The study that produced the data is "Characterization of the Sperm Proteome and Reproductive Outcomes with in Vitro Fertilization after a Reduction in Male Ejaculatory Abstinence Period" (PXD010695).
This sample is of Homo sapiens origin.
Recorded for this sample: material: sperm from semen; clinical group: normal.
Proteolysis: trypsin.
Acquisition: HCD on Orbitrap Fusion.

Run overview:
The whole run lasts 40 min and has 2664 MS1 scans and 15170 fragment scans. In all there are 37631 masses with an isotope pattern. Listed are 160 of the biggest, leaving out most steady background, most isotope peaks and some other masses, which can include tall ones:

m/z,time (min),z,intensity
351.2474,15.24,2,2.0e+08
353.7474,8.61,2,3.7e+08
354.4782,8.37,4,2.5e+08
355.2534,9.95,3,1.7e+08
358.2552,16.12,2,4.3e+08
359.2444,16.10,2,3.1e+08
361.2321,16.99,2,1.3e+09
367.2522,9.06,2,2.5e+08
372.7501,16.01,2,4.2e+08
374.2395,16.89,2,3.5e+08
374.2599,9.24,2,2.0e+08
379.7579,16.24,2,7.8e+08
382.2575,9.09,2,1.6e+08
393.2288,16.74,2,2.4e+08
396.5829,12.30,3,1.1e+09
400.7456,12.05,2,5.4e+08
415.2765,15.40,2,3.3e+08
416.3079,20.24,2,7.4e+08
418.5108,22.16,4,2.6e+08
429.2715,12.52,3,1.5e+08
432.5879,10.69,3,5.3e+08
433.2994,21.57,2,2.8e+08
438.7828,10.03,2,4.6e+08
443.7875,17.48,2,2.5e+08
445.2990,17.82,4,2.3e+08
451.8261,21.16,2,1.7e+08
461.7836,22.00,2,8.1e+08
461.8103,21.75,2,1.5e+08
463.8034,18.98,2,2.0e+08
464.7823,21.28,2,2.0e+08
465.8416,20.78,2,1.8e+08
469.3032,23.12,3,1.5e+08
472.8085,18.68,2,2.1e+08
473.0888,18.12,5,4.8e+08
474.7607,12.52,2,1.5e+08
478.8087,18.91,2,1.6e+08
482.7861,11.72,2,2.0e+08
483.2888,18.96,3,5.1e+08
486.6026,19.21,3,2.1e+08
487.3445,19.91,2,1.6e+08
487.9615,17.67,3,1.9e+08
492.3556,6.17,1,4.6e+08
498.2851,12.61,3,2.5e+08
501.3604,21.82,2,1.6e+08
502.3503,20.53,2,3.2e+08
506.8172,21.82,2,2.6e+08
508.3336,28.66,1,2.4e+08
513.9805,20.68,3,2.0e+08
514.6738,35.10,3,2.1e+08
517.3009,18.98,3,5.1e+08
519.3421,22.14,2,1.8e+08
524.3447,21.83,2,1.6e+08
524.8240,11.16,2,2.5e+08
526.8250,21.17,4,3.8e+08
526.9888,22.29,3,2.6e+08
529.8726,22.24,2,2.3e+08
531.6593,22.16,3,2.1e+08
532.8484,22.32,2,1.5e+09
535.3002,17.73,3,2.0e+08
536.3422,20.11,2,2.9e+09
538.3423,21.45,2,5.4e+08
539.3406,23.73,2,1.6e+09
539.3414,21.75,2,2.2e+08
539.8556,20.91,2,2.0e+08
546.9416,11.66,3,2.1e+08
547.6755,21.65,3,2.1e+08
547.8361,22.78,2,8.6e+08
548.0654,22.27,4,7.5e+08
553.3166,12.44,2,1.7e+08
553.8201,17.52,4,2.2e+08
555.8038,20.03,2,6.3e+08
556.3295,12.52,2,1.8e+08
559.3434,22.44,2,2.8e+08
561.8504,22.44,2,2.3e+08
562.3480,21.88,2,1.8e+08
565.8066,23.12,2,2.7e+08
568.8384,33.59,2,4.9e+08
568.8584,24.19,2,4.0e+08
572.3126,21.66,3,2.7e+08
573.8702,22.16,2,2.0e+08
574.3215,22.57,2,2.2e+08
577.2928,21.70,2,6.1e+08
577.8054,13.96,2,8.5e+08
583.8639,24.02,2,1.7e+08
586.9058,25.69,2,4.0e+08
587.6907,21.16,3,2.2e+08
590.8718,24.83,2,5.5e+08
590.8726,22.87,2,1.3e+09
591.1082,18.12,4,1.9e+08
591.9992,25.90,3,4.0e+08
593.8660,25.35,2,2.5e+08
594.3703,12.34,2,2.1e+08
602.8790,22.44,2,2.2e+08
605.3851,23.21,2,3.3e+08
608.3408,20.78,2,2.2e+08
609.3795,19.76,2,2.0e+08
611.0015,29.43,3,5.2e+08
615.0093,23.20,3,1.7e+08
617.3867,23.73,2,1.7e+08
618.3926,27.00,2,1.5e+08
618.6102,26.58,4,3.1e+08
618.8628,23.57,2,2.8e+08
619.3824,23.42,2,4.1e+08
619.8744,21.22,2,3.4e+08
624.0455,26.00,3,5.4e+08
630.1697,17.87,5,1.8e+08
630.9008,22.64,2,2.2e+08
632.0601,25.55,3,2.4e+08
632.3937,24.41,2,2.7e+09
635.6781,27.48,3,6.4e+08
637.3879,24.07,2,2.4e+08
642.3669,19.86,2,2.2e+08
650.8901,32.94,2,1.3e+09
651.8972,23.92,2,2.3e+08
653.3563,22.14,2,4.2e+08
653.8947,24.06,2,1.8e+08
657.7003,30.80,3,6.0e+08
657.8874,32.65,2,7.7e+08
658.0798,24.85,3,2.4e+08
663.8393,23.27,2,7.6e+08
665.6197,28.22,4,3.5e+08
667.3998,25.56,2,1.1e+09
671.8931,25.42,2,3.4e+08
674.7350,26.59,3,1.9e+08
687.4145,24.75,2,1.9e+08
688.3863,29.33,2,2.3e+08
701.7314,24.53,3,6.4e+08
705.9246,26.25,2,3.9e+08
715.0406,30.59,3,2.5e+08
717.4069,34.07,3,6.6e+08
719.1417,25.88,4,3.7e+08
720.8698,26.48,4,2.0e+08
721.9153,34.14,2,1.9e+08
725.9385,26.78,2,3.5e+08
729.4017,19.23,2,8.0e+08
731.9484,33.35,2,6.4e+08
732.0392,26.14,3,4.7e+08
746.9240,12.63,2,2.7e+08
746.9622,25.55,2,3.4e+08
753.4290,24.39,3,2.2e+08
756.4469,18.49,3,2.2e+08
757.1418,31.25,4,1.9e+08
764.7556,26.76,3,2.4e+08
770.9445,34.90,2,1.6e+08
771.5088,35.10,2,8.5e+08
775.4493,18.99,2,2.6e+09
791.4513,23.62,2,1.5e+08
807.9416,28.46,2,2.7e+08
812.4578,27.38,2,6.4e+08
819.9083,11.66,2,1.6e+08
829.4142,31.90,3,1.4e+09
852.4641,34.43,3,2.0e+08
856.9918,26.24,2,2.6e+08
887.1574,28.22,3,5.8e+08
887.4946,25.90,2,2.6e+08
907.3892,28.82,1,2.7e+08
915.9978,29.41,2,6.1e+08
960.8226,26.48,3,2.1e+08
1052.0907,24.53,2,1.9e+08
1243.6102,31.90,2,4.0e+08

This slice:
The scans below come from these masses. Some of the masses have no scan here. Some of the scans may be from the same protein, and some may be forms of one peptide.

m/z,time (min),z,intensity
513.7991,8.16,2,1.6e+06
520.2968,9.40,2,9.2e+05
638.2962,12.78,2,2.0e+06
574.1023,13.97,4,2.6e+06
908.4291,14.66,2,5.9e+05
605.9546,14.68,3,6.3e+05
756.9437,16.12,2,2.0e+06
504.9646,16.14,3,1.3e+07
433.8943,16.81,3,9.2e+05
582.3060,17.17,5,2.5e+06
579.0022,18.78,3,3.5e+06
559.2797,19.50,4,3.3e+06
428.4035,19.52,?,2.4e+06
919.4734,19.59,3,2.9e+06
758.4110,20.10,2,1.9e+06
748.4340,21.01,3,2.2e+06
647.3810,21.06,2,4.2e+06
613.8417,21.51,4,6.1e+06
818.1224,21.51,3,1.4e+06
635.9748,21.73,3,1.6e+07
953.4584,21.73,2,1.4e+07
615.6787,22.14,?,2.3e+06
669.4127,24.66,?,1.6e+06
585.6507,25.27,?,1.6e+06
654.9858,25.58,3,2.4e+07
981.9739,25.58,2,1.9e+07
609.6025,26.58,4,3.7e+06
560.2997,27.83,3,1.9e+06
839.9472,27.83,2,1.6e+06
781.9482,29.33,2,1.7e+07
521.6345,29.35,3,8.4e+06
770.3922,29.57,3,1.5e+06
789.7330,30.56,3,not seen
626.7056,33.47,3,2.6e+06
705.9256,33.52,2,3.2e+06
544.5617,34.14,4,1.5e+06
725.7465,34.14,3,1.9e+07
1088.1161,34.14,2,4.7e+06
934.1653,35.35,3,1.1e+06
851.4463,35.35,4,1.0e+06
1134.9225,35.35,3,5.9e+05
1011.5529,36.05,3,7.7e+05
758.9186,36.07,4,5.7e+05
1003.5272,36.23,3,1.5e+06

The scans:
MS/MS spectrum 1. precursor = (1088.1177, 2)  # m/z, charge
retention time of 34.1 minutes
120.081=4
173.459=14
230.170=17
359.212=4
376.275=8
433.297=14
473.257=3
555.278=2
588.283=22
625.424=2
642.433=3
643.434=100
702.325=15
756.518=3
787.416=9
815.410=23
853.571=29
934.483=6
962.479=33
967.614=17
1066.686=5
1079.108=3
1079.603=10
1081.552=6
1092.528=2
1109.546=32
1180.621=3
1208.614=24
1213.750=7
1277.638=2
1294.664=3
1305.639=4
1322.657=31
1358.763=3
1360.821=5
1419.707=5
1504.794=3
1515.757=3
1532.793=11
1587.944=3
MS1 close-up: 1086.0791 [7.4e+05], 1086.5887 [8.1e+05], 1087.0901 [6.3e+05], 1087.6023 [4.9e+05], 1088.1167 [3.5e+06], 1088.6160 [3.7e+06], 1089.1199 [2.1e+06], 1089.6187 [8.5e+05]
Peak annotations: 120.081 -> Imm-F | 230.170 -> intact tag | 359.212 -> b_1 | 376.275 -> y_1 | 433.297 -> y_2 | 473.257 -> b_2 | 588.283 -> b_3 | 625.424 -> y_4-H2O | 643.434 -> y_4 | 702.325 -> b_4 | 756.518 -> y_5 | 787.416 -> a_5 | 815.410 -> b_5 | 853.571 -> y_6 | 934.483 -> a_6 | 962.479 -> b_6 | 967.614 -> y_7 | 1066.686 -> y_8 | 1079.108 -> precursor-H2O++ | 1079.603 -> precursor-NH3++ | 1081.552 -> a_7 | 1092.528 -> b_7-NH3 | 1109.546 -> b_7 | 1180.621 -> a_8 | 1208.614 -> b_8 | 1213.750 -> y_9 | 1294.664 -> a_9 | 1305.639 -> b_9-NH3 | 1322.657 -> b_9 | 1360.821 -> y_10 | 1419.707 -> b_10 | 1504.794 -> a_11 | 1515.757 -> b_11-NH3 | 1532.793 -> b_11 | 1587.944 -> y_12
Shortlist:
#1 (tmt)-ENDNLFFVNPIPLGK(tmt), very strong, 99%

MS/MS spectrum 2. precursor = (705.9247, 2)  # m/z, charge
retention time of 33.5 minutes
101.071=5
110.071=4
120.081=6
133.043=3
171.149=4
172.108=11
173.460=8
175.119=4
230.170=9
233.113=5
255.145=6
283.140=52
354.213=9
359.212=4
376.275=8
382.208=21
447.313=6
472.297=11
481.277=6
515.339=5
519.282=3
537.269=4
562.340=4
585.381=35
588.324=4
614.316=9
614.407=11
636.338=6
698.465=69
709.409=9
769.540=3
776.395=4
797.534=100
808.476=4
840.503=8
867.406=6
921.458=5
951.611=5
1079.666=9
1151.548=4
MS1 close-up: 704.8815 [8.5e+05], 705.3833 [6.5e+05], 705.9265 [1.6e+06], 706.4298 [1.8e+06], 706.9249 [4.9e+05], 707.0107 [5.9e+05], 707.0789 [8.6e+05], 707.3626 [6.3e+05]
Peak annotations: 101.071 -> Imm-Q | 230.170 -> intact tag | 233.113 -> y_2 | 283.140 -> internal PGQ | 359.212 -> b_1 | 382.208 -> internal VPGQ | 472.297 -> b_2 | 481.277 -> internal PGQVV | 585.381 -> b_3 | 614.316 -> y_6 | 698.465 -> b_4 | 769.540 -> a_5 | 797.534 -> b_5 | 951.611 -> b_7 | 1079.666 -> b_8
Shortlist:
#1 (tmt)-ELLIVPGQVVD, very strong, 99%

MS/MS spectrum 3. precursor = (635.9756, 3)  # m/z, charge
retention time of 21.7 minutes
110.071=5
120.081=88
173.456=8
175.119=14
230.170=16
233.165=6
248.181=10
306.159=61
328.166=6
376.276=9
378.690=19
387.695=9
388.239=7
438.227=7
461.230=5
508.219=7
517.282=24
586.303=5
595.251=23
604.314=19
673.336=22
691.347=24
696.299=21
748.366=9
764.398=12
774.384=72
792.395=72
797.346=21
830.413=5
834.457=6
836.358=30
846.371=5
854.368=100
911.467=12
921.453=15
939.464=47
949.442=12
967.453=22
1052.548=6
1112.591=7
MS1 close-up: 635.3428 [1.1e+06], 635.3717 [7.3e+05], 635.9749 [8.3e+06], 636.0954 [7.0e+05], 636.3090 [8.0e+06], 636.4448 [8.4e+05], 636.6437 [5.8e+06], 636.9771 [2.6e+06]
Peak annotations: 120.081 -> Imm-F | 175.119 -> y_1 | 230.170 -> intact tag | 306.159 -> y_2 | 388.239 -> b_2 | 508.219 -> y_4 | 517.282 -> b_3 | 586.303 -> b_4-H2O | 595.251 -> y_5 | 604.314 -> b_4 | 673.336 -> b_5-H2O | 691.347 -> b_5 | 696.299 -> y_6 | 764.398 -> a_6 | 774.384 -> b_6-H2O | 792.395 -> b_6 | 797.346 -> y_7 | 836.358 -> y_8-H2O | 854.368 -> y_8 | 911.467 -> a_7 | 921.453 -> b_7-H2O | 939.464 -> b_7 | 949.442 -> y_9-H2O | 967.453 -> y_9 | 1052.548 -> b_8
Shortlist:
#1 (tmt)-SAESSTFLGTTSSDMR, very strong, 99%

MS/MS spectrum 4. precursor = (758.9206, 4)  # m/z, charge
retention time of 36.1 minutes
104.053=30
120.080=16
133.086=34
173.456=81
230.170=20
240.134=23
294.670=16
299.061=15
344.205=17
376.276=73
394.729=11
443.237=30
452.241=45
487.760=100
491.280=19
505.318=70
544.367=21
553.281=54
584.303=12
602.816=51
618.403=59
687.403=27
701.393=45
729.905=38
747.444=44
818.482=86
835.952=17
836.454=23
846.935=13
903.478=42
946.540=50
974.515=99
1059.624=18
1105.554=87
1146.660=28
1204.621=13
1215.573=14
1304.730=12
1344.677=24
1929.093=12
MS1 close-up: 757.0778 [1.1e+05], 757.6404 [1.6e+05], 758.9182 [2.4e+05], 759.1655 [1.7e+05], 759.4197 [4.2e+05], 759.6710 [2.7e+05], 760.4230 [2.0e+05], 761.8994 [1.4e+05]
Peak annotations: 104.053 -> Imm-M | 120.080 -> Imm-F | 230.170 -> intact tag | 376.276 -> y_1 | 491.280 -> b_2 | 505.318 -> y_2 | 584.303 -> internal PGTSLQ | 618.403 -> y_3 | 687.403 -> b_4 | 701.393 -> y_11++ | 729.905 -> y_12++ | 747.444 -> y_4 | 818.482 -> y_5 | 903.478 -> b_6 | 946.540 -> y_6 | 974.515 -> b_7 | 1059.624 -> y_7 | 1105.554 -> b_8 | 1146.660 -> y_8 | 1204.621 -> b_9 | 1304.730 -> y_10 | 1344.677 -> b_11-H2O
Shortlist:
#1 (tmt)-NFPVTDAMVASVLGPGTSLQAELEK(tmt), strong, 90%

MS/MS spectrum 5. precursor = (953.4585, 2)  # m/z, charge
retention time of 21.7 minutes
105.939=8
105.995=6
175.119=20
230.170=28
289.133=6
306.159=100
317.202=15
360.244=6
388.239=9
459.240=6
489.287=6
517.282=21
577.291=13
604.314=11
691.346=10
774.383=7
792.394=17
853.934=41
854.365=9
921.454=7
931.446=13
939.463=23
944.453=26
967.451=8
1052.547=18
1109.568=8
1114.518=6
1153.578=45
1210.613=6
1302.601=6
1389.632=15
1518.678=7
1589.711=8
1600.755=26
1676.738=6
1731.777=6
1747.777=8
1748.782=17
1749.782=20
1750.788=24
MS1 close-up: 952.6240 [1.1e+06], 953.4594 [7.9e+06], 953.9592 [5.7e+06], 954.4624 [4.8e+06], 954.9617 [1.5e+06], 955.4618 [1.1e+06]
Same neutral mass as scan 3, in a different charge state and at about the same time. Recurring here: that scan's b_5, b_6, b_7, b_8, y_1, y_2, y_8 and y_9.
Peak annotations: 175.119 -> y_1 | 230.170 -> intact tag | 289.133 -> y_2-NH3 | 306.159 -> y_2 | 317.202 -> b_1 | 360.244 -> a_2 | 388.239 -> b_2 | 489.287 -> a_3 | 517.282 -> b_3 | 604.314 -> b_4 | 691.346 -> b_5 | 774.383 -> b_6-H2O | 792.394 -> b_6 | 854.365 -> y_8 | 921.454 -> b_7-H2O | 939.463 -> b_7 | 944.453 -> precursor-H2O++ | 967.451 -> y_9 | 1052.547 -> b_8 | 1109.568 -> b_9 | 1114.518 -> y_10 | 1210.613 -> b_10 | 1302.601 -> y_12 | 1389.632 -> y_13 | 1518.678 -> y_14 | 1589.711 -> y_15 | 1600.755 -> b_14
Shortlist:
#1 (tmt)-SAESSTFLGTTSSDMR, very strong, 99%

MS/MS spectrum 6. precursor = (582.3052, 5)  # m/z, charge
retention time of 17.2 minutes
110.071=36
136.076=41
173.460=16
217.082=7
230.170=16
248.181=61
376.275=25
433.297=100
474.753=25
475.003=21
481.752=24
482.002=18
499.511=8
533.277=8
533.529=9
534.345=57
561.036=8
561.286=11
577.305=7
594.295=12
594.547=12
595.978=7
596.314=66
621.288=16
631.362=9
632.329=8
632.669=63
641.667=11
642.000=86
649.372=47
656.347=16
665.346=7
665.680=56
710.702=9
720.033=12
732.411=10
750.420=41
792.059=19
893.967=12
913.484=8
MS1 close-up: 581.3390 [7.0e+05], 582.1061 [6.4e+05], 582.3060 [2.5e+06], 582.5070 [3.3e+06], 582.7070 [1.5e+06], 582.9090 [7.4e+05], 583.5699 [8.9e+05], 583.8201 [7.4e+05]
Peak annotations: 110.071 -> Imm-H | 136.076 -> Imm-Y | 217.082 -> internal TD | 230.170 -> intact tag | 376.275 -> y_1 | 433.297 -> y_2 | 534.345 -> y_3 | 561.286 -> y_8++ | 631.362 -> y_4-H2O | 642.000 -> b_14+++ | 649.372 -> y_4 | 665.680 -> b_15+++ | 720.033 -> b_16+++ | 732.411 -> y_5-H2O | 750.420 -> y_5 | 792.059 -> b_18+++ | 893.967 -> b_13++ | 913.484 -> y_6
Shortlist:
#1 (tmt)-TK(tmt)SC(cam)SGVEFSTSGHAYTDTGK(tmt), strong, 90%

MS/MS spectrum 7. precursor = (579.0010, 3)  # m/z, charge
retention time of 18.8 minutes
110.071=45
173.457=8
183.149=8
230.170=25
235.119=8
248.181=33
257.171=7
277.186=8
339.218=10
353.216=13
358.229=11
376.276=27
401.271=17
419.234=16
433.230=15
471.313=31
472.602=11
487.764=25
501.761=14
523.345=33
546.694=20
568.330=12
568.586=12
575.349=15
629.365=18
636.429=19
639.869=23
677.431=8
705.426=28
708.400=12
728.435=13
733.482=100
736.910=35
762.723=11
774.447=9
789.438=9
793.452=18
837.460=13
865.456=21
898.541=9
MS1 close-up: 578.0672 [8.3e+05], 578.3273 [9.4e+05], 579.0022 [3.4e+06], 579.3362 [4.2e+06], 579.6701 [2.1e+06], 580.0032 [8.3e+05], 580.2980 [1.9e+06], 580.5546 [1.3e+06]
Peak annotations: 110.071 -> Imm-H | 230.170 -> intact tag | 235.119 -> internal PH | 353.216 -> b_4++ | 358.229 -> b_1 | 376.276 -> y_1 | 433.230 -> b_5++ | 471.313 -> b_2 | 501.761 -> b_6++ | 523.345 -> y_2 | 636.429 -> y_3 | 677.431 -> a_4 | 705.426 -> b_4 | 733.482 -> y_4 | 837.460 -> a_5 | 865.456 -> b_5
Shortlist:
#1 (tmt)-QLPHC(cam)HPLFK(tmt), very strong, 99%

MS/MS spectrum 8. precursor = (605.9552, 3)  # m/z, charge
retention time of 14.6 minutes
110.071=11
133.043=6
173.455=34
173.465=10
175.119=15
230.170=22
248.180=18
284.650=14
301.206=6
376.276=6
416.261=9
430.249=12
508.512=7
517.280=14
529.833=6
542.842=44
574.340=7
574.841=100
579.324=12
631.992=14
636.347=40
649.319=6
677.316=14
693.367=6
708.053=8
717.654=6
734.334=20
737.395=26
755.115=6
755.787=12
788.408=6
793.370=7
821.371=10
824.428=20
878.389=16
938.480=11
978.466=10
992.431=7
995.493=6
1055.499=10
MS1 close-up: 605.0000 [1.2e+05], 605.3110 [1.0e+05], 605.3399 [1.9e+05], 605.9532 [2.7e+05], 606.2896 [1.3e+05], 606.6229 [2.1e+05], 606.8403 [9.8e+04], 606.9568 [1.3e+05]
Peak annotations: 133.043 -> Imm-C(cam) | 175.119 -> y_1 | 230.170 -> intact tag | 301.206 -> b_1 | 416.261 -> y_3 | 430.249 -> b_2 | 517.280 -> b_3 | 579.324 -> y_4 | 636.347 -> y_5 | 649.319 -> a_4 | 677.316 -> b_4 | 734.334 -> b_5 | 737.395 -> y_6 | 793.370 -> a_6 | 821.371 -> b_6 | 824.428 -> y_7 | 878.389 -> b_7 | 938.480 -> y_8 | 978.466 -> y_9-NH3 | 992.431 -> b_8 | 995.493 -> y_9
Shortlist:
#1 (tmt)-AESC(cam)GSGNSTGYQIR, very strong, 99%

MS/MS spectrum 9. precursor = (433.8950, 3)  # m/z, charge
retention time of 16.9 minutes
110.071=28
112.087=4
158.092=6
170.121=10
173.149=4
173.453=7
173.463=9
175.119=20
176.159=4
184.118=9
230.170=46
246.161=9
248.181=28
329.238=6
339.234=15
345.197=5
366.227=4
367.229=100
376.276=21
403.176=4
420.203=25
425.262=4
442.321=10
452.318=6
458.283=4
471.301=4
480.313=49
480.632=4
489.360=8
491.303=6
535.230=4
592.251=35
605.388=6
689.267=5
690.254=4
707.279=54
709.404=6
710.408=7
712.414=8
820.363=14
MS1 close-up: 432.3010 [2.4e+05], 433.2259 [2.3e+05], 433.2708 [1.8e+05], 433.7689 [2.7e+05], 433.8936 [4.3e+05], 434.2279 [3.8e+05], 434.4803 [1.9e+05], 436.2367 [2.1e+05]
Peak annotations: 110.071 -> Imm-H | 112.087 -> Imm-R-NH3 | 158.092 -> y_1-NH3 | 175.119 -> y_1 | 184.118 -> b_1++ | 230.170 -> intact tag | 339.234 -> a_1 | 367.229 -> b_1 | 403.176 -> y_3-NH3 | 420.203 -> y_3 | 452.318 -> a_2 | 480.313 -> b_2 | 535.230 -> y_4 | 592.251 -> y_5 | 689.267 -> y_6-H2O | 690.254 -> y_6-NH3 | 707.279 -> y_6 | 820.363 -> y_7
Shortlist:
#1 (tmt)-HLLN(deam)GDNMR, very strong, 99%

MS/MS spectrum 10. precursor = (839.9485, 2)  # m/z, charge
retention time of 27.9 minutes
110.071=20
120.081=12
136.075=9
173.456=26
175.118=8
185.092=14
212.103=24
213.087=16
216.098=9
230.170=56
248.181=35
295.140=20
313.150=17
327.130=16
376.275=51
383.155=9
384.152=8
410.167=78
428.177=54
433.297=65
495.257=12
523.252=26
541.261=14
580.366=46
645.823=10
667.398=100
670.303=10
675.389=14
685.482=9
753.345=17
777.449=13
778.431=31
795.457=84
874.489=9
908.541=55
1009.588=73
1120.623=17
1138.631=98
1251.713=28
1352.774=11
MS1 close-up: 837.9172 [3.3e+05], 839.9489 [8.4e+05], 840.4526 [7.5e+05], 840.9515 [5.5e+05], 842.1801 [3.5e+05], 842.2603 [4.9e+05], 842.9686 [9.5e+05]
Peak annotations: 120.081 -> Imm-F | 185.092 -> a_2 | 212.103 -> internal PN | 213.087 -> b_2 | 216.098 -> internal NT | 230.170 -> intact tag | 295.140 -> internal PNT-H2O | 313.150 -> internal PNT | 327.130 -> b_3 | 376.275 -> y_1 | 410.167 -> b_4-H2O | 428.177 -> b_4 | 433.297 -> y_2 | 523.252 -> b_5-H2O | 541.261 -> b_5 | 580.366 -> y_3 | 667.398 -> y_4 | 670.303 -> b_6 | 753.345 -> b_7-H2O | 777.449 -> y_5-H2O | 778.431 -> y_5-NH3 | 795.457 -> y_5 | 908.541 -> y_6 | 1009.588 -> y_7 | 1120.623 -> y_8-H2O | 1138.631 -> y_8 | 1251.713 -> y_9 | 1352.774 -> y_10
Shortlist:
#1 DPNTIETLQSFGK(tmt), very strong, 99%

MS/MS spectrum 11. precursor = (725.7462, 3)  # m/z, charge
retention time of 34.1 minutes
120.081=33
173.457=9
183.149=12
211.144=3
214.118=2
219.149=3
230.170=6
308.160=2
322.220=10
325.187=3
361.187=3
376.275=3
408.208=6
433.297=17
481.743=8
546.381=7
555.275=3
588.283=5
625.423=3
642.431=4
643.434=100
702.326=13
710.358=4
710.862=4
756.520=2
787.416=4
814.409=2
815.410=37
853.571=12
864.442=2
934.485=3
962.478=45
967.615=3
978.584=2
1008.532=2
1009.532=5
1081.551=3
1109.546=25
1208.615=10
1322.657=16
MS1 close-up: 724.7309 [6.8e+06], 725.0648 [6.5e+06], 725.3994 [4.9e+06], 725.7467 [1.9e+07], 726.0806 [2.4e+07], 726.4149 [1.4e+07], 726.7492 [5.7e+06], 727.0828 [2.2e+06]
Same neutral mass as scan 1, in a different charge state and at about the same time. Shared peaks include scan 1's b_8, b_9, y_1, y_2, y_4, y_5, y_6 and y_7.
Peak annotations: 120.081 -> Imm-F | 183.149 -> internal PI-CO | 211.144 -> internal PI | 214.118 -> internal VN | 230.170 -> intact tag | 322.220 -> y_4++ | 325.187 -> internal NPI | 361.187 -> internal FVN | 376.275 -> y_1 | 433.297 -> y_2 | 546.381 -> y_3 | 588.283 -> b_3 | 625.423 -> y_4-H2O | 643.434 -> y_4 | 702.326 -> b_4 | 756.520 -> y_5 | 787.416 -> a_5 | 815.410 -> b_5 | 853.571 -> y_6 | 934.485 -> a_6 | 962.478 -> b_6 | 967.615 -> y_7 | 1081.551 -> a_7 | 1109.546 -> b_7 | 1208.615 -> b_8 | 1322.657 -> b_9
Shortlist:
#1 (tmt)-ENDNLFFVNPIPLGK(tmt), very strong, 99%

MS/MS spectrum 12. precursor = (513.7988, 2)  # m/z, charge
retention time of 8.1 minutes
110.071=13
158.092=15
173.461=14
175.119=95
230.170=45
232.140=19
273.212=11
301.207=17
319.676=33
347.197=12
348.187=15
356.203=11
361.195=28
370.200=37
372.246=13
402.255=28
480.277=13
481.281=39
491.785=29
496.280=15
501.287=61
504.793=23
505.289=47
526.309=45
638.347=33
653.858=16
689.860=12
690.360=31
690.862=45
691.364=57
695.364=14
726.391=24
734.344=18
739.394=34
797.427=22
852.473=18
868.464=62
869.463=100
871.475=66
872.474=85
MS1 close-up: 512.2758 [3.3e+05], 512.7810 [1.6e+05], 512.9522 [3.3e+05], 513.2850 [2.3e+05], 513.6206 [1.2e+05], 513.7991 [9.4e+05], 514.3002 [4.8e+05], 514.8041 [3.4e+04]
Peak annotations: 110.071 -> Imm-H | 158.092 -> y_1-NH3 | 175.119 -> y_1 | 230.170 -> intact tag | 273.212 -> a_1 | 301.207 -> b_1 | 319.676 -> b_4++ | 361.195 -> b_5-H2O++ | 370.200 -> b_5++ | 372.246 -> b_2 | 501.287 -> b_3 | 504.793 -> precursor-H2O++ | 505.289 -> precursor-NH3++ | 526.309 -> y_4 | 638.347 -> b_4 | 726.391 -> y_6 | 739.394 -> b_5 | 852.473 -> b_6
Shortlist:
#1 (tmt)-AAEHTLR, very strong, 98%

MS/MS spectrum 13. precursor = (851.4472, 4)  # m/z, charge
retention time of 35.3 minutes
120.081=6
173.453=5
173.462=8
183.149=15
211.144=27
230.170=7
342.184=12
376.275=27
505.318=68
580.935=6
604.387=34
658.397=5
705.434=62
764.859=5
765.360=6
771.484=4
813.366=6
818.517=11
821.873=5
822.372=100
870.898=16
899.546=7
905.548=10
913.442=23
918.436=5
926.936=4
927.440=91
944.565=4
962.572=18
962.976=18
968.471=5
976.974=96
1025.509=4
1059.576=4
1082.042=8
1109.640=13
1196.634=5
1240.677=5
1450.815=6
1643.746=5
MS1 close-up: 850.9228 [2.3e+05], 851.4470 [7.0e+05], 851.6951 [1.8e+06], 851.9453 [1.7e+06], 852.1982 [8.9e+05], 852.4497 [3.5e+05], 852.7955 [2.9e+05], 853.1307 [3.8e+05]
Peak annotations: 120.081 -> Imm-F | 183.149 -> internal PL-CO | 211.144 -> internal PL | 230.170 -> intact tag | 342.184 -> internal PLM | 376.275 -> y_1 | 505.318 -> y_2 | 604.387 -> y_3 | 658.397 -> b_4 | 705.434 -> y_4 | 764.859 -> b_11++ | 765.360 -> b_11++ iso1 | 771.484 -> b_5 | 813.366 -> b_12-H2O++ | 818.517 -> y_5 | 822.372 -> b_12++ | 870.898 -> b_13++ | 899.546 -> b_6 | 905.548 -> y_6 | 918.436 -> b_14-H2O++ | 927.440 -> b_14++ | 944.565 -> y_7-H2O | 962.572 -> y_7 | 976.974 -> b_15++ | 1025.509 -> b_16++ | 1059.576 -> b_7 | 1082.042 -> b_17++ | 1109.640 -> y_8 | 1196.634 -> b_8 | 1240.677 -> y_9 | 1450.815 -> y_11 | 1643.746 -> b_12
Shortlist:
#1 (tmt)-DISILQC(cam)HGDC(cam)DPLVPLMFGSLTVEK(tmt), very strong, 99%

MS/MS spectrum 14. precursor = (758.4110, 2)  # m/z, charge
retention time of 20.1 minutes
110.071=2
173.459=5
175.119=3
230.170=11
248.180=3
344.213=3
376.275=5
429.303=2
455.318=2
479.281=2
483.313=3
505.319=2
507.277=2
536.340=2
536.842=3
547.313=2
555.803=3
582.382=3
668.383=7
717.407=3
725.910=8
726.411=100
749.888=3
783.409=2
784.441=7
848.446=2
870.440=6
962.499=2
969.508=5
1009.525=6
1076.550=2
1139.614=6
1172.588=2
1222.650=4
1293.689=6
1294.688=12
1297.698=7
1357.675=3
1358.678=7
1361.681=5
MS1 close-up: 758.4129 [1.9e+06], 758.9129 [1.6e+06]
Peak annotations: 230.170 -> intact tag | 376.275 -> y_1 | 483.313 -> b_3-CH4SO | 505.319 -> y_2 | 547.313 -> b_3 | 582.382 -> b_4-CH4SO | 668.383 -> y_3 | 726.411 -> precursor-CH4SO++ | 783.409 -> y_4 | 784.441 -> b_6-CH4SO | 848.446 -> b_6 | 870.440 -> y_5 | 969.508 -> y_6 | 1076.550 -> b_8-CH4SO | 1139.614 -> y_8
Shortlist:
#1 (tmt)-M(ox)GIVSDYEK(tmt), strong, 90%

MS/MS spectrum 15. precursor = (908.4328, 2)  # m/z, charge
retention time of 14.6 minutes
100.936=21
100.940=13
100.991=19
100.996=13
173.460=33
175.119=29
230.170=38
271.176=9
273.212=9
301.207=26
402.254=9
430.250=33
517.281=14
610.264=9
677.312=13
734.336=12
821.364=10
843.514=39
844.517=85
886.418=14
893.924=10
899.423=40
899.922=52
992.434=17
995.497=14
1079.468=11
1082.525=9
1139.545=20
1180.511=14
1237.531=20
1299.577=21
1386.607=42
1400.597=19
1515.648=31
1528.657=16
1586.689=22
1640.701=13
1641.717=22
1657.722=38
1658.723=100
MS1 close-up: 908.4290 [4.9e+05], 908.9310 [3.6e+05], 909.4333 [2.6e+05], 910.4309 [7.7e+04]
Same neutral mass as scan 8, at another charge and at about the same time. Shared peaks include that scan's b_2, b_3, b_4, b_5, b_6, b_8, y_1 and y_9.
Peak annotations: 175.119 -> y_1 | 230.170 -> intact tag | 271.176 -> y_2-NH3 | 273.212 -> a_1 | 301.207 -> b_1 | 402.254 -> a_2 | 430.250 -> b_2 | 517.281 -> b_3 | 677.312 -> b_4 | 734.336 -> b_5 | 821.364 -> b_6 | 899.423 -> precursor-H2O++ | 899.922 -> precursor-NH3++ | 992.434 -> b_8 | 995.497 -> y_9 | 1079.468 -> b_9 | 1082.525 -> y_10 | 1139.545 -> y_11 | 1180.511 -> b_10 | 1237.531 -> b_11 | 1299.577 -> y_12 | 1386.607 -> y_13 | 1400.597 -> b_12 | 1515.648 -> y_14 | 1528.657 -> b_13
Shortlist:
#1 (tmt)-AESC(cam)GSGNSTGYQIR, very strong, 99%

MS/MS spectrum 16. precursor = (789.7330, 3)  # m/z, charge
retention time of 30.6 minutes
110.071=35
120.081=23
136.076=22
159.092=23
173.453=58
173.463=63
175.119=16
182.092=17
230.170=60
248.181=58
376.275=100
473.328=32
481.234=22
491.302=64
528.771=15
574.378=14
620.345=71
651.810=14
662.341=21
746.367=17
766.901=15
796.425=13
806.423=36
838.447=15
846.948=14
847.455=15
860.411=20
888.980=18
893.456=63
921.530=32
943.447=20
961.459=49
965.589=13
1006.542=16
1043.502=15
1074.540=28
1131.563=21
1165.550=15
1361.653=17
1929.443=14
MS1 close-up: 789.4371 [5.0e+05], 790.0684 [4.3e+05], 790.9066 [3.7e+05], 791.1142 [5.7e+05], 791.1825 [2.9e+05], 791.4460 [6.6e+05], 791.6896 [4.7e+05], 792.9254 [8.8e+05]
Peak annotations: 159.092 -> Imm-W | 230.170 -> intact tag | 376.275 -> y_1 | 491.302 -> y_2 | 620.345 -> y_3 | 746.367 -> b_4 | 806.423 -> y_4 | 860.411 -> b_5 | 893.456 -> y_5 | 943.447 -> b_6-H2O | 961.459 -> b_6 | 1006.542 -> y_6 | 1074.540 -> b_7 | 1131.563 -> b_8 | 1361.653 -> b_10
Shortlist:
#1 (tmt)-WNTDNTLGTEISWEN(deam)K(tmt), very strong, 99%

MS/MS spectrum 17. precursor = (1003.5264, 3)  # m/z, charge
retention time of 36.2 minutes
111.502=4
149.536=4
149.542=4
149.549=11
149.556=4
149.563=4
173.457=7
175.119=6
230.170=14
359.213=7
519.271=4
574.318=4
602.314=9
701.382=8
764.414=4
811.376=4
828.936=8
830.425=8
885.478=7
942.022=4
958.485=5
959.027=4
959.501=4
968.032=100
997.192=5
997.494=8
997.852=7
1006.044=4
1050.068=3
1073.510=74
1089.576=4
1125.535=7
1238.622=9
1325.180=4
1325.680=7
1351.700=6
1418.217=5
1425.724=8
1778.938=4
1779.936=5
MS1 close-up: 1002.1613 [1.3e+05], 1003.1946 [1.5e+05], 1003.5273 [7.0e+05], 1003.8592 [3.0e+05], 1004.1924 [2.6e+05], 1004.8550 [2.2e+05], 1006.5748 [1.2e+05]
Peak annotations: 175.119 -> y_1 | 230.170 -> intact tag | 359.213 -> b_1 | 519.271 -> y_4 | 574.318 -> a_3 | 602.314 -> b_3 | 701.382 -> b_4 | 764.414 -> b_9++ | 811.376 -> y_6 | 828.936 -> b_10++ | 830.425 -> b_5 | 885.478 -> b_11++ | 942.022 -> b_12++ | 958.485 -> b_6 | 959.027 -> y_14-H2O++ | 968.032 -> y_14++ | 997.192 -> precursor-H2O+++ | 1006.044 -> b_13++ | 1073.510 -> b_7 | 1089.576 -> y_16++ | 1125.535 -> y_9 | 1238.622 -> y_10 | 1351.700 -> y_11
Shortlist:
#1 (tmt)-EGWVEQDPK(tmt)EILQSVYEC(cam)IAR isolated at M+1, very strong, 99%

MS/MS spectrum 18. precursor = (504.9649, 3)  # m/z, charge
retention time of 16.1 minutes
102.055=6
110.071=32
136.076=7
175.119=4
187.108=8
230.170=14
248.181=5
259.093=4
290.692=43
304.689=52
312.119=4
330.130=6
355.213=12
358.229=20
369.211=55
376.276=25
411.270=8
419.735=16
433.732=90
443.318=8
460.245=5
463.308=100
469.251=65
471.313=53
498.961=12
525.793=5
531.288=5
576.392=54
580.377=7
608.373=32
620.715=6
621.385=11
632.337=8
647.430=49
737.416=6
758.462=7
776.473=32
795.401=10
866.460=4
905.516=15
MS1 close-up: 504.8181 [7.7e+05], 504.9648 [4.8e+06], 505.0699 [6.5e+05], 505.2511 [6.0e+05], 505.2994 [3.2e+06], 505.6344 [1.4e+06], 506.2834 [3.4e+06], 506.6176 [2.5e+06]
Peak annotations: 102.055 -> Imm-E | 110.071 -> Imm-H | 230.170 -> intact tag | 259.093 -> internal EE | 304.689 -> b_3++ | 312.119 -> internal EEA-H2O | 330.130 -> internal EEA | 358.229 -> b_1 | 369.211 -> b_4++ | 376.276 -> y_1 | 433.732 -> b_5++ | 443.318 -> a_2 | 460.245 -> b_6-H2O++ | 463.308 -> y_2 | 469.251 -> b_6++ | 471.313 -> b_2 | 498.961 -> precursor-H2O+++ | 525.793 -> b_7++ | 576.392 -> y_3 | 580.377 -> a_3 | 608.373 -> b_3 | 647.430 -> y_4 | 737.416 -> b_4 | 758.462 -> y_5-H2O | 776.473 -> y_5 | 866.460 -> b_5 | 905.516 -> y_6
Shortlist:
#1 (tmt)-QIHEEALSK(tmt), very strong, 99%

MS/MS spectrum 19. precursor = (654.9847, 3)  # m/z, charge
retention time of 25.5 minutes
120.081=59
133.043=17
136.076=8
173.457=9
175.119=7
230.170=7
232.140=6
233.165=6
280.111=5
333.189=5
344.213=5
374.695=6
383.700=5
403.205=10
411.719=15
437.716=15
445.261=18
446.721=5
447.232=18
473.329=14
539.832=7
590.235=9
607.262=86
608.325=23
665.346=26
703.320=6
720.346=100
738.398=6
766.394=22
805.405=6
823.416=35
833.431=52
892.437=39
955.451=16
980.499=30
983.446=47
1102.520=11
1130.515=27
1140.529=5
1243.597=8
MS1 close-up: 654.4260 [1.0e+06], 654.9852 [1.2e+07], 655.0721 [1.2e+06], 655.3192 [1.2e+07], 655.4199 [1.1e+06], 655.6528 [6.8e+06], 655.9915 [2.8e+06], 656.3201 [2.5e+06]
Peak annotations: 120.081 -> Imm-F | 133.043 -> Imm-C(cam) | 136.076 -> Imm-Y | 175.119 -> y_1 | 230.170 -> intact tag | 232.140 -> y_2 | 333.189 -> y_3 | 344.213 -> b_1 | 445.261 -> b_2 | 447.232 -> y_4 | 590.235 -> y_5-NH3 | 607.262 -> y_5 | 608.325 -> b_3 | 665.346 -> b_4 | 703.320 -> y_6-NH3 | 720.346 -> y_6 | 738.398 -> a_5 | 766.394 -> b_5 | 805.405 -> b_6-H2O | 823.416 -> b_6 | 833.431 -> y_7 | 955.451 -> a_7 | 980.499 -> y_8 | 983.446 -> b_7 | 1102.520 -> a_8 | 1130.515 -> b_8 | 1140.529 -> y_9 | 1243.597 -> b_9
Shortlist:
#1 (tmt)-NTYGTGC(cam)FLLC(cam)NTGR, very strong, 99%

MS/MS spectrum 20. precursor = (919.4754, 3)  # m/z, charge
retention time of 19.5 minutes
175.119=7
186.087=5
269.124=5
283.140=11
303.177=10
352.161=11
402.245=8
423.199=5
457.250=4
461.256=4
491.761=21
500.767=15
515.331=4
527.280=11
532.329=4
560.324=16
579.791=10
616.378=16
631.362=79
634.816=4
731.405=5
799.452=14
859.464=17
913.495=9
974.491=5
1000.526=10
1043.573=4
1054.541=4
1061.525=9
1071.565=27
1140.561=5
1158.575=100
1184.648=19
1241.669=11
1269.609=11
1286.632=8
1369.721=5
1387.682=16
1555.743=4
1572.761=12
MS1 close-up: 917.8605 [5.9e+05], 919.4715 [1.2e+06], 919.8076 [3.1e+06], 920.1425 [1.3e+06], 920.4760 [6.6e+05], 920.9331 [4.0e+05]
Peak annotations: 175.119 -> y_1 | 186.087 -> internal AN | 283.140 -> internal PAN | 303.177 -> y_2 | 402.245 -> y_3 | 461.256 -> b_3 | 515.331 -> y_4 | 532.329 -> a_4 | 560.324 -> b_4 | 579.791 -> y_10++ | 616.378 -> y_5 | 631.362 -> b_5 | 634.816 -> y_11-H2O++ | 731.405 -> y_6 | 799.452 -> b_7 | 859.464 -> y_7 | 913.495 -> b_8 | 974.491 -> y_8 | 1000.526 -> b_9 | 1043.573 -> a_10 | 1054.541 -> b_10-NH3 | 1061.525 -> y_9 | 1071.565 -> b_10 | 1140.561 -> y_10-H2O | 1158.575 -> y_10 | 1184.648 -> b_11 | 1241.669 -> b_12 | 1269.609 -> y_11-NH3 | 1286.632 -> y_11 | 1369.721 -> b_13 | 1387.682 -> y_12 | 1555.743 -> y_14-NH3 | 1572.761 -> y_14
Shortlist:
#1 (tmt)-SGSVAPANSALGQTQPSDQDTLVQR, very strong, 99%

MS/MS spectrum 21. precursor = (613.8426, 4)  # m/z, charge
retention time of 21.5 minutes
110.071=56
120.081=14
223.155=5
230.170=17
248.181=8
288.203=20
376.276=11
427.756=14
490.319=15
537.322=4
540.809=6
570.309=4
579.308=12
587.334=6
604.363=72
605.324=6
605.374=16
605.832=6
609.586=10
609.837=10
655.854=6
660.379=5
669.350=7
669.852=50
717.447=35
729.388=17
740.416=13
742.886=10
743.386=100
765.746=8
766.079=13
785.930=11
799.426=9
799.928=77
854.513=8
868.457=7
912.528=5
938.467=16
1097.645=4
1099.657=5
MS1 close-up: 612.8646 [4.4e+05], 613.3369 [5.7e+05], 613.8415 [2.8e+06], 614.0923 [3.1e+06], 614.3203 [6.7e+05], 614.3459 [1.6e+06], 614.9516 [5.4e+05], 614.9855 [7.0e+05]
Peak annotations: 110.071 -> Imm-H | 120.081 -> Imm-F | 230.170 -> intact tag | 376.276 -> y_1 | 427.756 -> y_5++ | 490.319 -> y_2 | 540.809 -> b_5++ | 579.308 -> b_10+++ | 587.334 -> y_3-NH3 | 604.363 -> y_3 | 605.324 -> b_6++ | 609.586 -> precursor-NH3++++ | 609.837 -> precursor-NH3++++ iso1 | 669.852 -> b_7++ | 717.447 -> y_4 | 742.886 -> y_10-NH3++ | 743.386 -> b_8++ | 799.928 -> b_9++ | 854.513 -> y_5 | 868.457 -> b_10++
Shortlist:
#1 (tmt)-NYK(tmt)SEEEFIHINNK(tmt), very strong, 99%

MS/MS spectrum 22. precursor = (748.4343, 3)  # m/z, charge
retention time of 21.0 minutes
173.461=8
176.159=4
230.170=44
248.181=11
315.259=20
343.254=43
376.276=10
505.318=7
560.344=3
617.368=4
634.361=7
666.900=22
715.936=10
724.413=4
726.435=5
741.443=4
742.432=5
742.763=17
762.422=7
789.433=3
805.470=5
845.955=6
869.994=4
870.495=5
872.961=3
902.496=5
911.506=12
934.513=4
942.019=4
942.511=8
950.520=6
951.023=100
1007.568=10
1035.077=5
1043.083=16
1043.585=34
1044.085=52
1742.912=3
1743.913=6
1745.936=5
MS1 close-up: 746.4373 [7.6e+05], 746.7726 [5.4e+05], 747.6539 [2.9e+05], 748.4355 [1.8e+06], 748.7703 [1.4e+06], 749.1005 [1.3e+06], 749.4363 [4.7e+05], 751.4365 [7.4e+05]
Peak annotations: 230.170 -> intact tag | 315.259 -> a_1 | 343.254 -> b_1 | 376.276 -> y_1 | 505.318 -> y_2 | 560.344 -> y_5++ | 617.368 -> y_6++ | 634.361 -> y_3 | 666.900 -> y_7++ | 724.413 -> y_8++ | 741.443 -> b_9++ | 742.432 -> precursor-H2O+++ | 742.763 -> precursor-NH3+++ | 762.422 -> y_4 | 805.470 -> b_10++ | 845.955 -> y_10++ | 869.994 -> b_11++ | 870.495 -> b_11++ iso1 | 902.496 -> y_11++ | 911.506 -> b_6 | 934.513 -> b_12++ | 942.019 -> y_12-H2O++ | 942.511 -> y_12-NH3++ | 951.023 -> y_12++
Shortlist:
#1 (tmt)-LPLNEDVNK(tmt)QEEK(tmt), very strong, 99%

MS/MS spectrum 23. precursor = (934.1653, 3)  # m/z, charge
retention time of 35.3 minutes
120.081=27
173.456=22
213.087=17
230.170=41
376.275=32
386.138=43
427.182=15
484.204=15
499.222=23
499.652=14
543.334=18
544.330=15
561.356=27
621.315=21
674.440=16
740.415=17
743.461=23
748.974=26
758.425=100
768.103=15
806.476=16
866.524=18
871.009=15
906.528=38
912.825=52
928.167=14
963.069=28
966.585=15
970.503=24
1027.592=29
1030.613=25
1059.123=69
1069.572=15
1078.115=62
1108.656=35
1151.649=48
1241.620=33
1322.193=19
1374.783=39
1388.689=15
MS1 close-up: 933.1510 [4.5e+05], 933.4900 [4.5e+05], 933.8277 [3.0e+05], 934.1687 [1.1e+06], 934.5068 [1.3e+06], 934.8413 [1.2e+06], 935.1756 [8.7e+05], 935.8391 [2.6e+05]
Peak annotations: -
Shortlist: no peptide assigned

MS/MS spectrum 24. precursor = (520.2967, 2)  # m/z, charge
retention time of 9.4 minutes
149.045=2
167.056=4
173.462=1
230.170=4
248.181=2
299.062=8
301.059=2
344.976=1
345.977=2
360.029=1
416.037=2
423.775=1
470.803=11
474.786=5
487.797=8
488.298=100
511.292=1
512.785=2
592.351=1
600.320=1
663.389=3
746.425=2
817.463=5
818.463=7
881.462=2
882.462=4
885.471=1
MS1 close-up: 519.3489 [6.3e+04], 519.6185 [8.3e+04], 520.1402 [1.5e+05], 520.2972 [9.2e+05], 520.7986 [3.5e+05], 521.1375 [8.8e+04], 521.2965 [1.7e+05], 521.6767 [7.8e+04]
Peak annotations: -
Shortlist: not identified

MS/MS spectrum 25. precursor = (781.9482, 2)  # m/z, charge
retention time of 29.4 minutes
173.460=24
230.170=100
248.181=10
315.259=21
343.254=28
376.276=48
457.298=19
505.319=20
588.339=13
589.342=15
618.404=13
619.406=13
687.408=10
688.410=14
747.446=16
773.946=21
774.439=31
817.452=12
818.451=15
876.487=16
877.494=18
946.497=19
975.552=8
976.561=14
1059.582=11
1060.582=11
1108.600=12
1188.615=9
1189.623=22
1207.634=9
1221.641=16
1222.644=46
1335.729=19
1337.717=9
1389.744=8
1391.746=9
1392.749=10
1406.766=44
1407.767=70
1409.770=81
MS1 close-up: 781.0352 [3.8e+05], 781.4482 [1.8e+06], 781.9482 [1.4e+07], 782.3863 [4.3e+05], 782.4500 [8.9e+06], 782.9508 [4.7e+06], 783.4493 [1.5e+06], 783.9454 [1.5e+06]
Peak annotations: 230.170 -> intact tag | 315.259 -> a_1 | 343.254 -> b_1 | 376.276 -> y_1 | 457.298 -> b_2 | 505.319 -> y_2 | 588.339 -> b_3 | 618.404 -> y_3 | 687.408 -> b_4 | 747.446 -> y_4 | 876.487 -> y_5 | 975.552 -> y_6
Shortlist:
#1 (tmt)-INMVEELEK(tmt), very strong, 99%

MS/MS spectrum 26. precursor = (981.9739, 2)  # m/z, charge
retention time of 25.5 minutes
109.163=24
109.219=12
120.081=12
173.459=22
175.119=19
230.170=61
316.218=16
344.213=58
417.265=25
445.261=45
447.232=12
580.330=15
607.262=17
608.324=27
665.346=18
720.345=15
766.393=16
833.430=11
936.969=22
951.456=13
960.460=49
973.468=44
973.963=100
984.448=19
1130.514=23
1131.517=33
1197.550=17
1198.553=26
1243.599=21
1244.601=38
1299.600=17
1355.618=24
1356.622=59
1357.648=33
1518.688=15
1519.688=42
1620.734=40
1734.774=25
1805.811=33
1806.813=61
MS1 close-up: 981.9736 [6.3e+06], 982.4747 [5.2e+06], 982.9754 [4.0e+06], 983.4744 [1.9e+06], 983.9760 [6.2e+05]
The same neutral mass as scan 19, in a different charge state and at about the same time. Shared peaks include scan 19's b_5, b_8, b_9, y_1, y_4, y_5, y_6 and y_7.
Peak annotations: 120.081 -> Imm-F | 175.119 -> y_1 | 230.170 -> intact tag | 316.218 -> a_1 | 344.213 -> b_1 | 417.265 -> a_2 | 445.261 -> b_2 | 447.232 -> y_4 | 580.330 -> a_3 | 607.262 -> y_5 | 608.324 -> b_3 | 665.346 -> b_4 | 720.345 -> y_6 | 766.393 -> b_5 | 833.430 -> y_7 | 1130.514 -> b_8 | 1197.550 -> y_10 | 1243.599 -> b_9 | 1355.618 -> y_12 | 1518.688 -> y_13
Shortlist:
#1 (tmt)-NTYGTGC(cam)FLLC(cam)NTGR, very strong, 99%

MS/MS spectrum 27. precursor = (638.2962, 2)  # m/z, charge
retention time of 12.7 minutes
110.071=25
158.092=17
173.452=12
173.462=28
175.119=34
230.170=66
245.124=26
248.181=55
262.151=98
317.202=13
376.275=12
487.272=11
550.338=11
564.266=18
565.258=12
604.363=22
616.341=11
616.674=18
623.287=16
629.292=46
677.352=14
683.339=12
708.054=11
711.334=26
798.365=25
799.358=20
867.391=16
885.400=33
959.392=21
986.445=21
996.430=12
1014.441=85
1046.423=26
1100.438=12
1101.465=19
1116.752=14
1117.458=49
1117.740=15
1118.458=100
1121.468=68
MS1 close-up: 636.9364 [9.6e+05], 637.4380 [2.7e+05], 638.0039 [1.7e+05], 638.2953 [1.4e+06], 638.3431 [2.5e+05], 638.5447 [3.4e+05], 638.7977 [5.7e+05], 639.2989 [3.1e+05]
Peak annotations: 158.092 -> y_1-NH3 | 175.119 -> y_1 | 230.170 -> intact tag | 245.124 -> y_2-NH3 | 262.151 -> y_2 | 317.202 -> b_1 | 564.266 -> b_3 | 565.258 -> y_5 | 629.292 -> precursor-H2O++ | 683.339 -> a_4 | 711.334 -> b_4 | 798.365 -> b_5 | 799.358 -> y_7 | 867.391 -> b_6-H2O | 885.400 -> b_6 | 959.392 -> y_8 | 986.445 -> a_7 | 996.430 -> b_7-H2O | 1014.441 -> b_7 | 1101.465 -> b_8
Shortlist:
#1 (tmt)-SC(cam)SFSSESR, very strong, 99%

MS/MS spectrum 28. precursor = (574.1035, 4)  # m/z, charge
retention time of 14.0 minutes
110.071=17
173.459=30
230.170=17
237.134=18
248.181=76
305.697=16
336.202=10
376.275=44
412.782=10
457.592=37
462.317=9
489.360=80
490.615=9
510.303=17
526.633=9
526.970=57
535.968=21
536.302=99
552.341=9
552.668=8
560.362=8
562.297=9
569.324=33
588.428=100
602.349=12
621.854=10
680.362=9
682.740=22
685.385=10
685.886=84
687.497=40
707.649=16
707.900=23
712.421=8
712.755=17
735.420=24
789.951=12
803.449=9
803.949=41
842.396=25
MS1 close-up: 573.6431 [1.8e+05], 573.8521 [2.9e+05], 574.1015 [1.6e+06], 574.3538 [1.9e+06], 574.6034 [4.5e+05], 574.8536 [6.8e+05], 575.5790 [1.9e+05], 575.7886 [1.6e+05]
Peak annotations: -
Shortlist: no reliable match

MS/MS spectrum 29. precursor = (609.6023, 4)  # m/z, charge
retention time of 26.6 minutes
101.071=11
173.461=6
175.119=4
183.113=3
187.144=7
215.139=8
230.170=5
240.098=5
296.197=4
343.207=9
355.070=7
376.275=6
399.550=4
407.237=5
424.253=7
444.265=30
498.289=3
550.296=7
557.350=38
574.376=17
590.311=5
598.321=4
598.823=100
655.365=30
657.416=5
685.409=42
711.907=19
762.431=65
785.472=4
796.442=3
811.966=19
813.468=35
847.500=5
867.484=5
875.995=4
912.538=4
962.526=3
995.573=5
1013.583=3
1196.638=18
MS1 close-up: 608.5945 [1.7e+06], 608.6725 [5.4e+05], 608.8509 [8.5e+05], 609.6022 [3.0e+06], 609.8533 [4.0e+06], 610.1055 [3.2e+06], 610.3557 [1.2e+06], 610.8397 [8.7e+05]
Peak annotations: 101.071 -> Imm-Q | 175.119 -> y_1 | 187.144 -> internal TI-CO | 215.139 -> internal TI | 230.170 -> intact tag | 399.550 -> y_7+++ | 424.253 -> y_4++ | 444.265 -> b_2 | 550.296 -> y_6++ | 557.350 -> b_3 | 590.311 -> y_7-NH3++ | 598.823 -> y_7++ | 655.365 -> y_8++ | 657.416 -> a_4 | 685.409 -> b_4 | 711.907 -> y_9++ | 762.431 -> y_10++ | 785.472 -> a_5 | 796.442 -> b_5-NH3 | 811.966 -> y_11++ | 813.468 -> b_5 | 847.500 -> y_4 | 867.484 -> y_12-NH3++ | 875.995 -> y_12++ | 912.538 -> b_6 | 962.526 -> y_5 | 995.573 -> b_7-H2O | 1013.583 -> b_7 | 1196.638 -> y_7
Shortlist:
#1 (tmt)-VDLQQVTIIPHDEWK(tmt)R, very strong, 99%

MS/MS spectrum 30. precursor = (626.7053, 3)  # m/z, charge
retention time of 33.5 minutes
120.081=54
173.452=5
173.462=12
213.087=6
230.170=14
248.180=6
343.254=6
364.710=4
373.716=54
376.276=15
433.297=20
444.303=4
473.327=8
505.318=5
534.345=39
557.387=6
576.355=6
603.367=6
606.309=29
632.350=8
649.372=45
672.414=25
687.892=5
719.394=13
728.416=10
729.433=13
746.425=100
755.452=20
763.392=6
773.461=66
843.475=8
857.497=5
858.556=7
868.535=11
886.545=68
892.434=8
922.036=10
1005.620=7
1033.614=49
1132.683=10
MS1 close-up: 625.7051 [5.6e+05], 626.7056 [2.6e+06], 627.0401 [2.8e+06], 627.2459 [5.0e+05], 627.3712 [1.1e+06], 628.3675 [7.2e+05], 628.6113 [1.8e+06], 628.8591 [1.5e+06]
Peak annotations: 120.081 -> Imm-F | 213.087 -> internal PN(deam) | 230.170 -> intact tag | 343.254 -> b_1 | 364.710 -> y_5-H2O++ | 373.716 -> y_5++ | 376.276 -> y_1 | 433.297 -> y_2 | 444.303 -> b_2 | 534.345 -> y_3 | 557.387 -> b_3 | 632.350 -> y_4-NH3 | 649.372 -> y_4 | 672.414 -> b_4 | 728.416 -> y_5-H2O | 746.425 -> y_5 | 755.452 -> b_5-H2O | 773.461 -> b_5 | 858.556 -> a_6 | 868.535 -> b_6-H2O | 886.545 -> b_6 | 1005.620 -> a_7 | 1033.614 -> b_7 | 1132.683 -> b_8
Shortlist:
#1 (tmt)-LTLDTIFVPN(deam)TGK(tmt), very strong, 99%

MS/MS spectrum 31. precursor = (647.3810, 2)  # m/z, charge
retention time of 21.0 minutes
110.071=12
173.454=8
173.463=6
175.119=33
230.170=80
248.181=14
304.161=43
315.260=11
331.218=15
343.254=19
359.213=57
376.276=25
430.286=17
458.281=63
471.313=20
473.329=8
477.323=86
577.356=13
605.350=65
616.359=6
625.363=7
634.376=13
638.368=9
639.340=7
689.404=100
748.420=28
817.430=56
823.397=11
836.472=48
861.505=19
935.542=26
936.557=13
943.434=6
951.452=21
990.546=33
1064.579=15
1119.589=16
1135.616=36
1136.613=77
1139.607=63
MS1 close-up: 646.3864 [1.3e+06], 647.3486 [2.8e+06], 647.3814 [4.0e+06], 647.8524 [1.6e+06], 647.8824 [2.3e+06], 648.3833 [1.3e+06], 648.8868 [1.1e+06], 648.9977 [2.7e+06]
Peak annotations: 230.170 -> intact tag | 331.218 -> a_1 | 359.213 -> b_1 | 376.276 -> y_1 | 430.286 -> a_2 | 458.281 -> b_2 | 477.323 -> y_2 | 577.356 -> a_3 | 605.350 -> b_3 | 638.368 -> precursor-H2O++ | 689.404 -> y_4 | 817.430 -> b_5 | 836.472 -> y_5 | 935.542 -> y_6
Shortlist:
#1 (tmt)-EVFPDTK(tmt), strong, 90%
Further peaks fit a co-eluting peptide: (tmt)-LQYNLEER/2 at m/z 647.35, with 175.119 -> y_1 | 304.161 -> y_2 | 471.313 -> b_2 | 634.376 -> b_3 | 748.420 -> b_4 | 823.397 -> y_6 | 861.505 -> b_5 | 951.452 -> y_7 | 990.546 -> b_6 | 1119.589 -> b_7

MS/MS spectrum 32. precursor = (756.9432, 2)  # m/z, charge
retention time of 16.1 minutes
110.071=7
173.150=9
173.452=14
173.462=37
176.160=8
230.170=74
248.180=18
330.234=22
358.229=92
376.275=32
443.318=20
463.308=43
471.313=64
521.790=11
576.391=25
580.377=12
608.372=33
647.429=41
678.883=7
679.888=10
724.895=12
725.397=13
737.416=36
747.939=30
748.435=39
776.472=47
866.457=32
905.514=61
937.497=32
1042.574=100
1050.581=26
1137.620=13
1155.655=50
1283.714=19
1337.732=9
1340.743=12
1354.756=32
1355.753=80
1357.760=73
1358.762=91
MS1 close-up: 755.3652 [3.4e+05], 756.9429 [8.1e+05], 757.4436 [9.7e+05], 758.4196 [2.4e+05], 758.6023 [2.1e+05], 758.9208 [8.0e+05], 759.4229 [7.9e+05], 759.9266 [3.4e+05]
The same neutral mass as scan 18, in a different charge state and at about the same time. The peaks in common include scan 18's b_4, b_5, y_1, y_2, y_3, y_4, y_5 and y_6.
Peak annotations: 110.071 -> Imm-H | 230.170 -> intact tag | 330.234 -> a_1 | 358.229 -> b_1 | 376.275 -> y_1 | 443.318 -> a_2 | 463.308 -> y_2 | 471.313 -> b_2 | 521.790 -> y_7++ | 576.391 -> y_3 | 580.377 -> a_3 | 608.372 -> b_3 | 647.429 -> y_4 | 737.416 -> b_4 | 747.939 -> precursor-H2O++ | 748.435 -> precursor-NH3++ | 776.472 -> y_5 | 866.457 -> b_5 | 905.514 -> y_6 | 937.497 -> b_6 | 1042.574 -> y_7 | 1050.581 -> b_7 | 1137.620 -> b_8 | 1155.655 -> y_8
Shortlist:
#1 (tmt)-QIHEEALSK(tmt), very strong, 99%

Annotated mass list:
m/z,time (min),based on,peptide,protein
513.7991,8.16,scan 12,(tmt)-AAEHTLR,UBA5
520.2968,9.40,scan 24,unlabelled,-
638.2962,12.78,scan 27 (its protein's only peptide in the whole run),(tmt)-SC(cam)SFSSESR,DENND4C (rests on one peptide)
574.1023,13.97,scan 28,unlabelled,-
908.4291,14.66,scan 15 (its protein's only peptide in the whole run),(tmt)-AESC(cam)GSGNSTGYQIR,DHX36 (rests on one peptide)
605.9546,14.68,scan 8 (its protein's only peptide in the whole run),(tmt)-AESC(cam)GSGNSTGYQIR,DHX36 (rests on one peptide)
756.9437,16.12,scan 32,(tmt)-QIHEEALSK(tmt),PITRM1
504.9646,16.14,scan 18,(tmt)-QIHEEALSK(tmt),PITRM1
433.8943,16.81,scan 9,(tmt)-HLLN(deam)GDNMR,PITRM1
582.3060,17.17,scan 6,(tmt)-TK(tmt)SC(cam)SGVEFSTSGHAYTDTGK(tmt),VDAC3
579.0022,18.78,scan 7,(tmt)-QLPHC(cam)HPLFK(tmt),ALOX15B
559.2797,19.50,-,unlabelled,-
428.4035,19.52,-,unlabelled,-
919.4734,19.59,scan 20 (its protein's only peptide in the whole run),(tmt)-SGSVAPANSALGQTQPSDQDTLVQR,PDLIM5 (rests on one peptide)
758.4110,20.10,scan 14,(tmt)-M(ox)GIVSDYEK(tmt),UBA5
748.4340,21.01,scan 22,(tmt)-LPLNEDVNK(tmt)QEEK(tmt),EQTN
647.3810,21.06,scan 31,(tmt)-EVFPDTK(tmt),SMPDL3B
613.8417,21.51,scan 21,(tmt)-NYK(tmt)SEEEFIHINNK(tmt),KARS1
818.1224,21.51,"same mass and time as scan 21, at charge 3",(tmt)-NYK(tmt)SEEEFIHINNK(tmt),KARS1
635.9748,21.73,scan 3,(tmt)-SAESSTFLGTTSSDMR,EQTN
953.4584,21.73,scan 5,(tmt)-SAESSTFLGTTSSDMR,EQTN
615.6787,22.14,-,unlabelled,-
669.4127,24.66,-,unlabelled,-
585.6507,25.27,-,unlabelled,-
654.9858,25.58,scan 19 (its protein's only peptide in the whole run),(tmt)-NTYGTGC(cam)FLLC(cam)NTGR,GK2 (rests on one peptide)
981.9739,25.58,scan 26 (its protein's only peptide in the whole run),(tmt)-NTYGTGC(cam)FLLC(cam)NTGR,GK2 (rests on one peptide)
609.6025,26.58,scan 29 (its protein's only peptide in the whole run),(tmt)-VDLQQVTIIPHDEWK(tmt)R,CFAP210 (rests on one peptide)
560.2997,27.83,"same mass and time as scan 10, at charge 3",DPNTIETLQSFGK(tmt),PITRM1
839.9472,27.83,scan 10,DPNTIETLQSFGK(tmt),PITRM1
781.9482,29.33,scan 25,(tmt)-INMVEELEK(tmt),KARS1
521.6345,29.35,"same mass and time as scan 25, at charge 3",(tmt)-INMVEELEK(tmt),KARS1
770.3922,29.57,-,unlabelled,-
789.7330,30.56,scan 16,(tmt)-WNTDNTLGTEISWEN(deam)K(tmt),VDAC3
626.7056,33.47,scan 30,(tmt)-LTLDTIFVPN(deam)TGK(tmt),VDAC3
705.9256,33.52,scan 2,(tmt)-ELLIVPGQVVD,ALOX15B
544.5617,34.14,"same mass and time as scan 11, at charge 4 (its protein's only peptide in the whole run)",(tmt)-ENDNLFFVNPIPLGK(tmt),DNAJB13 (rests on one peptide)
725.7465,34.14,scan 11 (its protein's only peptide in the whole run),(tmt)-ENDNLFFVNPIPLGK(tmt),DNAJB13 (rests on one peptide)
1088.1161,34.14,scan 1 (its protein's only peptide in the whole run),(tmt)-ENDNLFFVNPIPLGK(tmt),DNAJB13 (rests on one peptide)
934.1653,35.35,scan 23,unlabelled,-
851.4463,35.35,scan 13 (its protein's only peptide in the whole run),(tmt)-DISILQC(cam)HGDC(cam)DPLVPLMFGSLTVEK(tmt),LYPLA1 (rests on one peptide)
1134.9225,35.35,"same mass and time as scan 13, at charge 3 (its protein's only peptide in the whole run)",(tmt)-DISILQC(cam)HGDC(cam)DPLVPLMFGSLTVEK(tmt),LYPLA1 (rests on one peptide)
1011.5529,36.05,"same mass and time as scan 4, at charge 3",(tmt)-NFPVTDAMVASVLGPGTSLQAELEK(tmt),ALOX15B
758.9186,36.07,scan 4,(tmt)-NFPVTDAMVASVLGPGTSLQAELEK(tmt),ALOX15B
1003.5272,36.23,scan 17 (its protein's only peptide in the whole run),(tmt)-EGWVEQDPK(tmt)EILQSVYEC(cam)IAR isolated at M+1,GK2 (rests on one peptide)

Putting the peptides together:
- Scans 2, 4 and 7: 3 peptides of Polyunsaturated fatty acid lipoxygenase ALOX15B (ALOX15B, O15296). These scans cover residues 260-284, 391-400 and 418-428 of its 676 residues.
- Scans 3, 5 and 22: 2 peptides of Equatorin (EQTN, Q9NQ60). These scans cover residues 31-43 and 246-261 of its 294 residues.
- Scans 6, 16 and 30: 3 peptides of Non-selective voltage-gated ion channel VDAC3 (VDAC3, Q9Y277). These scans cover residues 33-53, 75-90 and 97-109 of its 283 residues.
- Scans 9, 10, 18 and 32: 3 peptides of Presequence protease, mitochondrial (PITRM1, Q5JRX3). These scans cover residues 279-287, 771-779 and 925-937 of its 1037 residues.
- Scans 12 and 14: 2 peptides of Ubiquitin-like modifier-activating enzyme 5 (UBA5, Q9GZZ9). These scans cover residues 62-70 and 130-136 of its 404 residues.
- Scans 17, 19 and 26: 2 peptides of Glycerol kinase 2 (GK2, Q14410). These scans cover residues 50-70 and 277-291 of its 553 residues.
- Scans 21 and 25: 2 peptides of Lysine--tRNA ligase (KARS1, Q15046). These scans cover residues 162-175 and 394-402 of its 597 residues.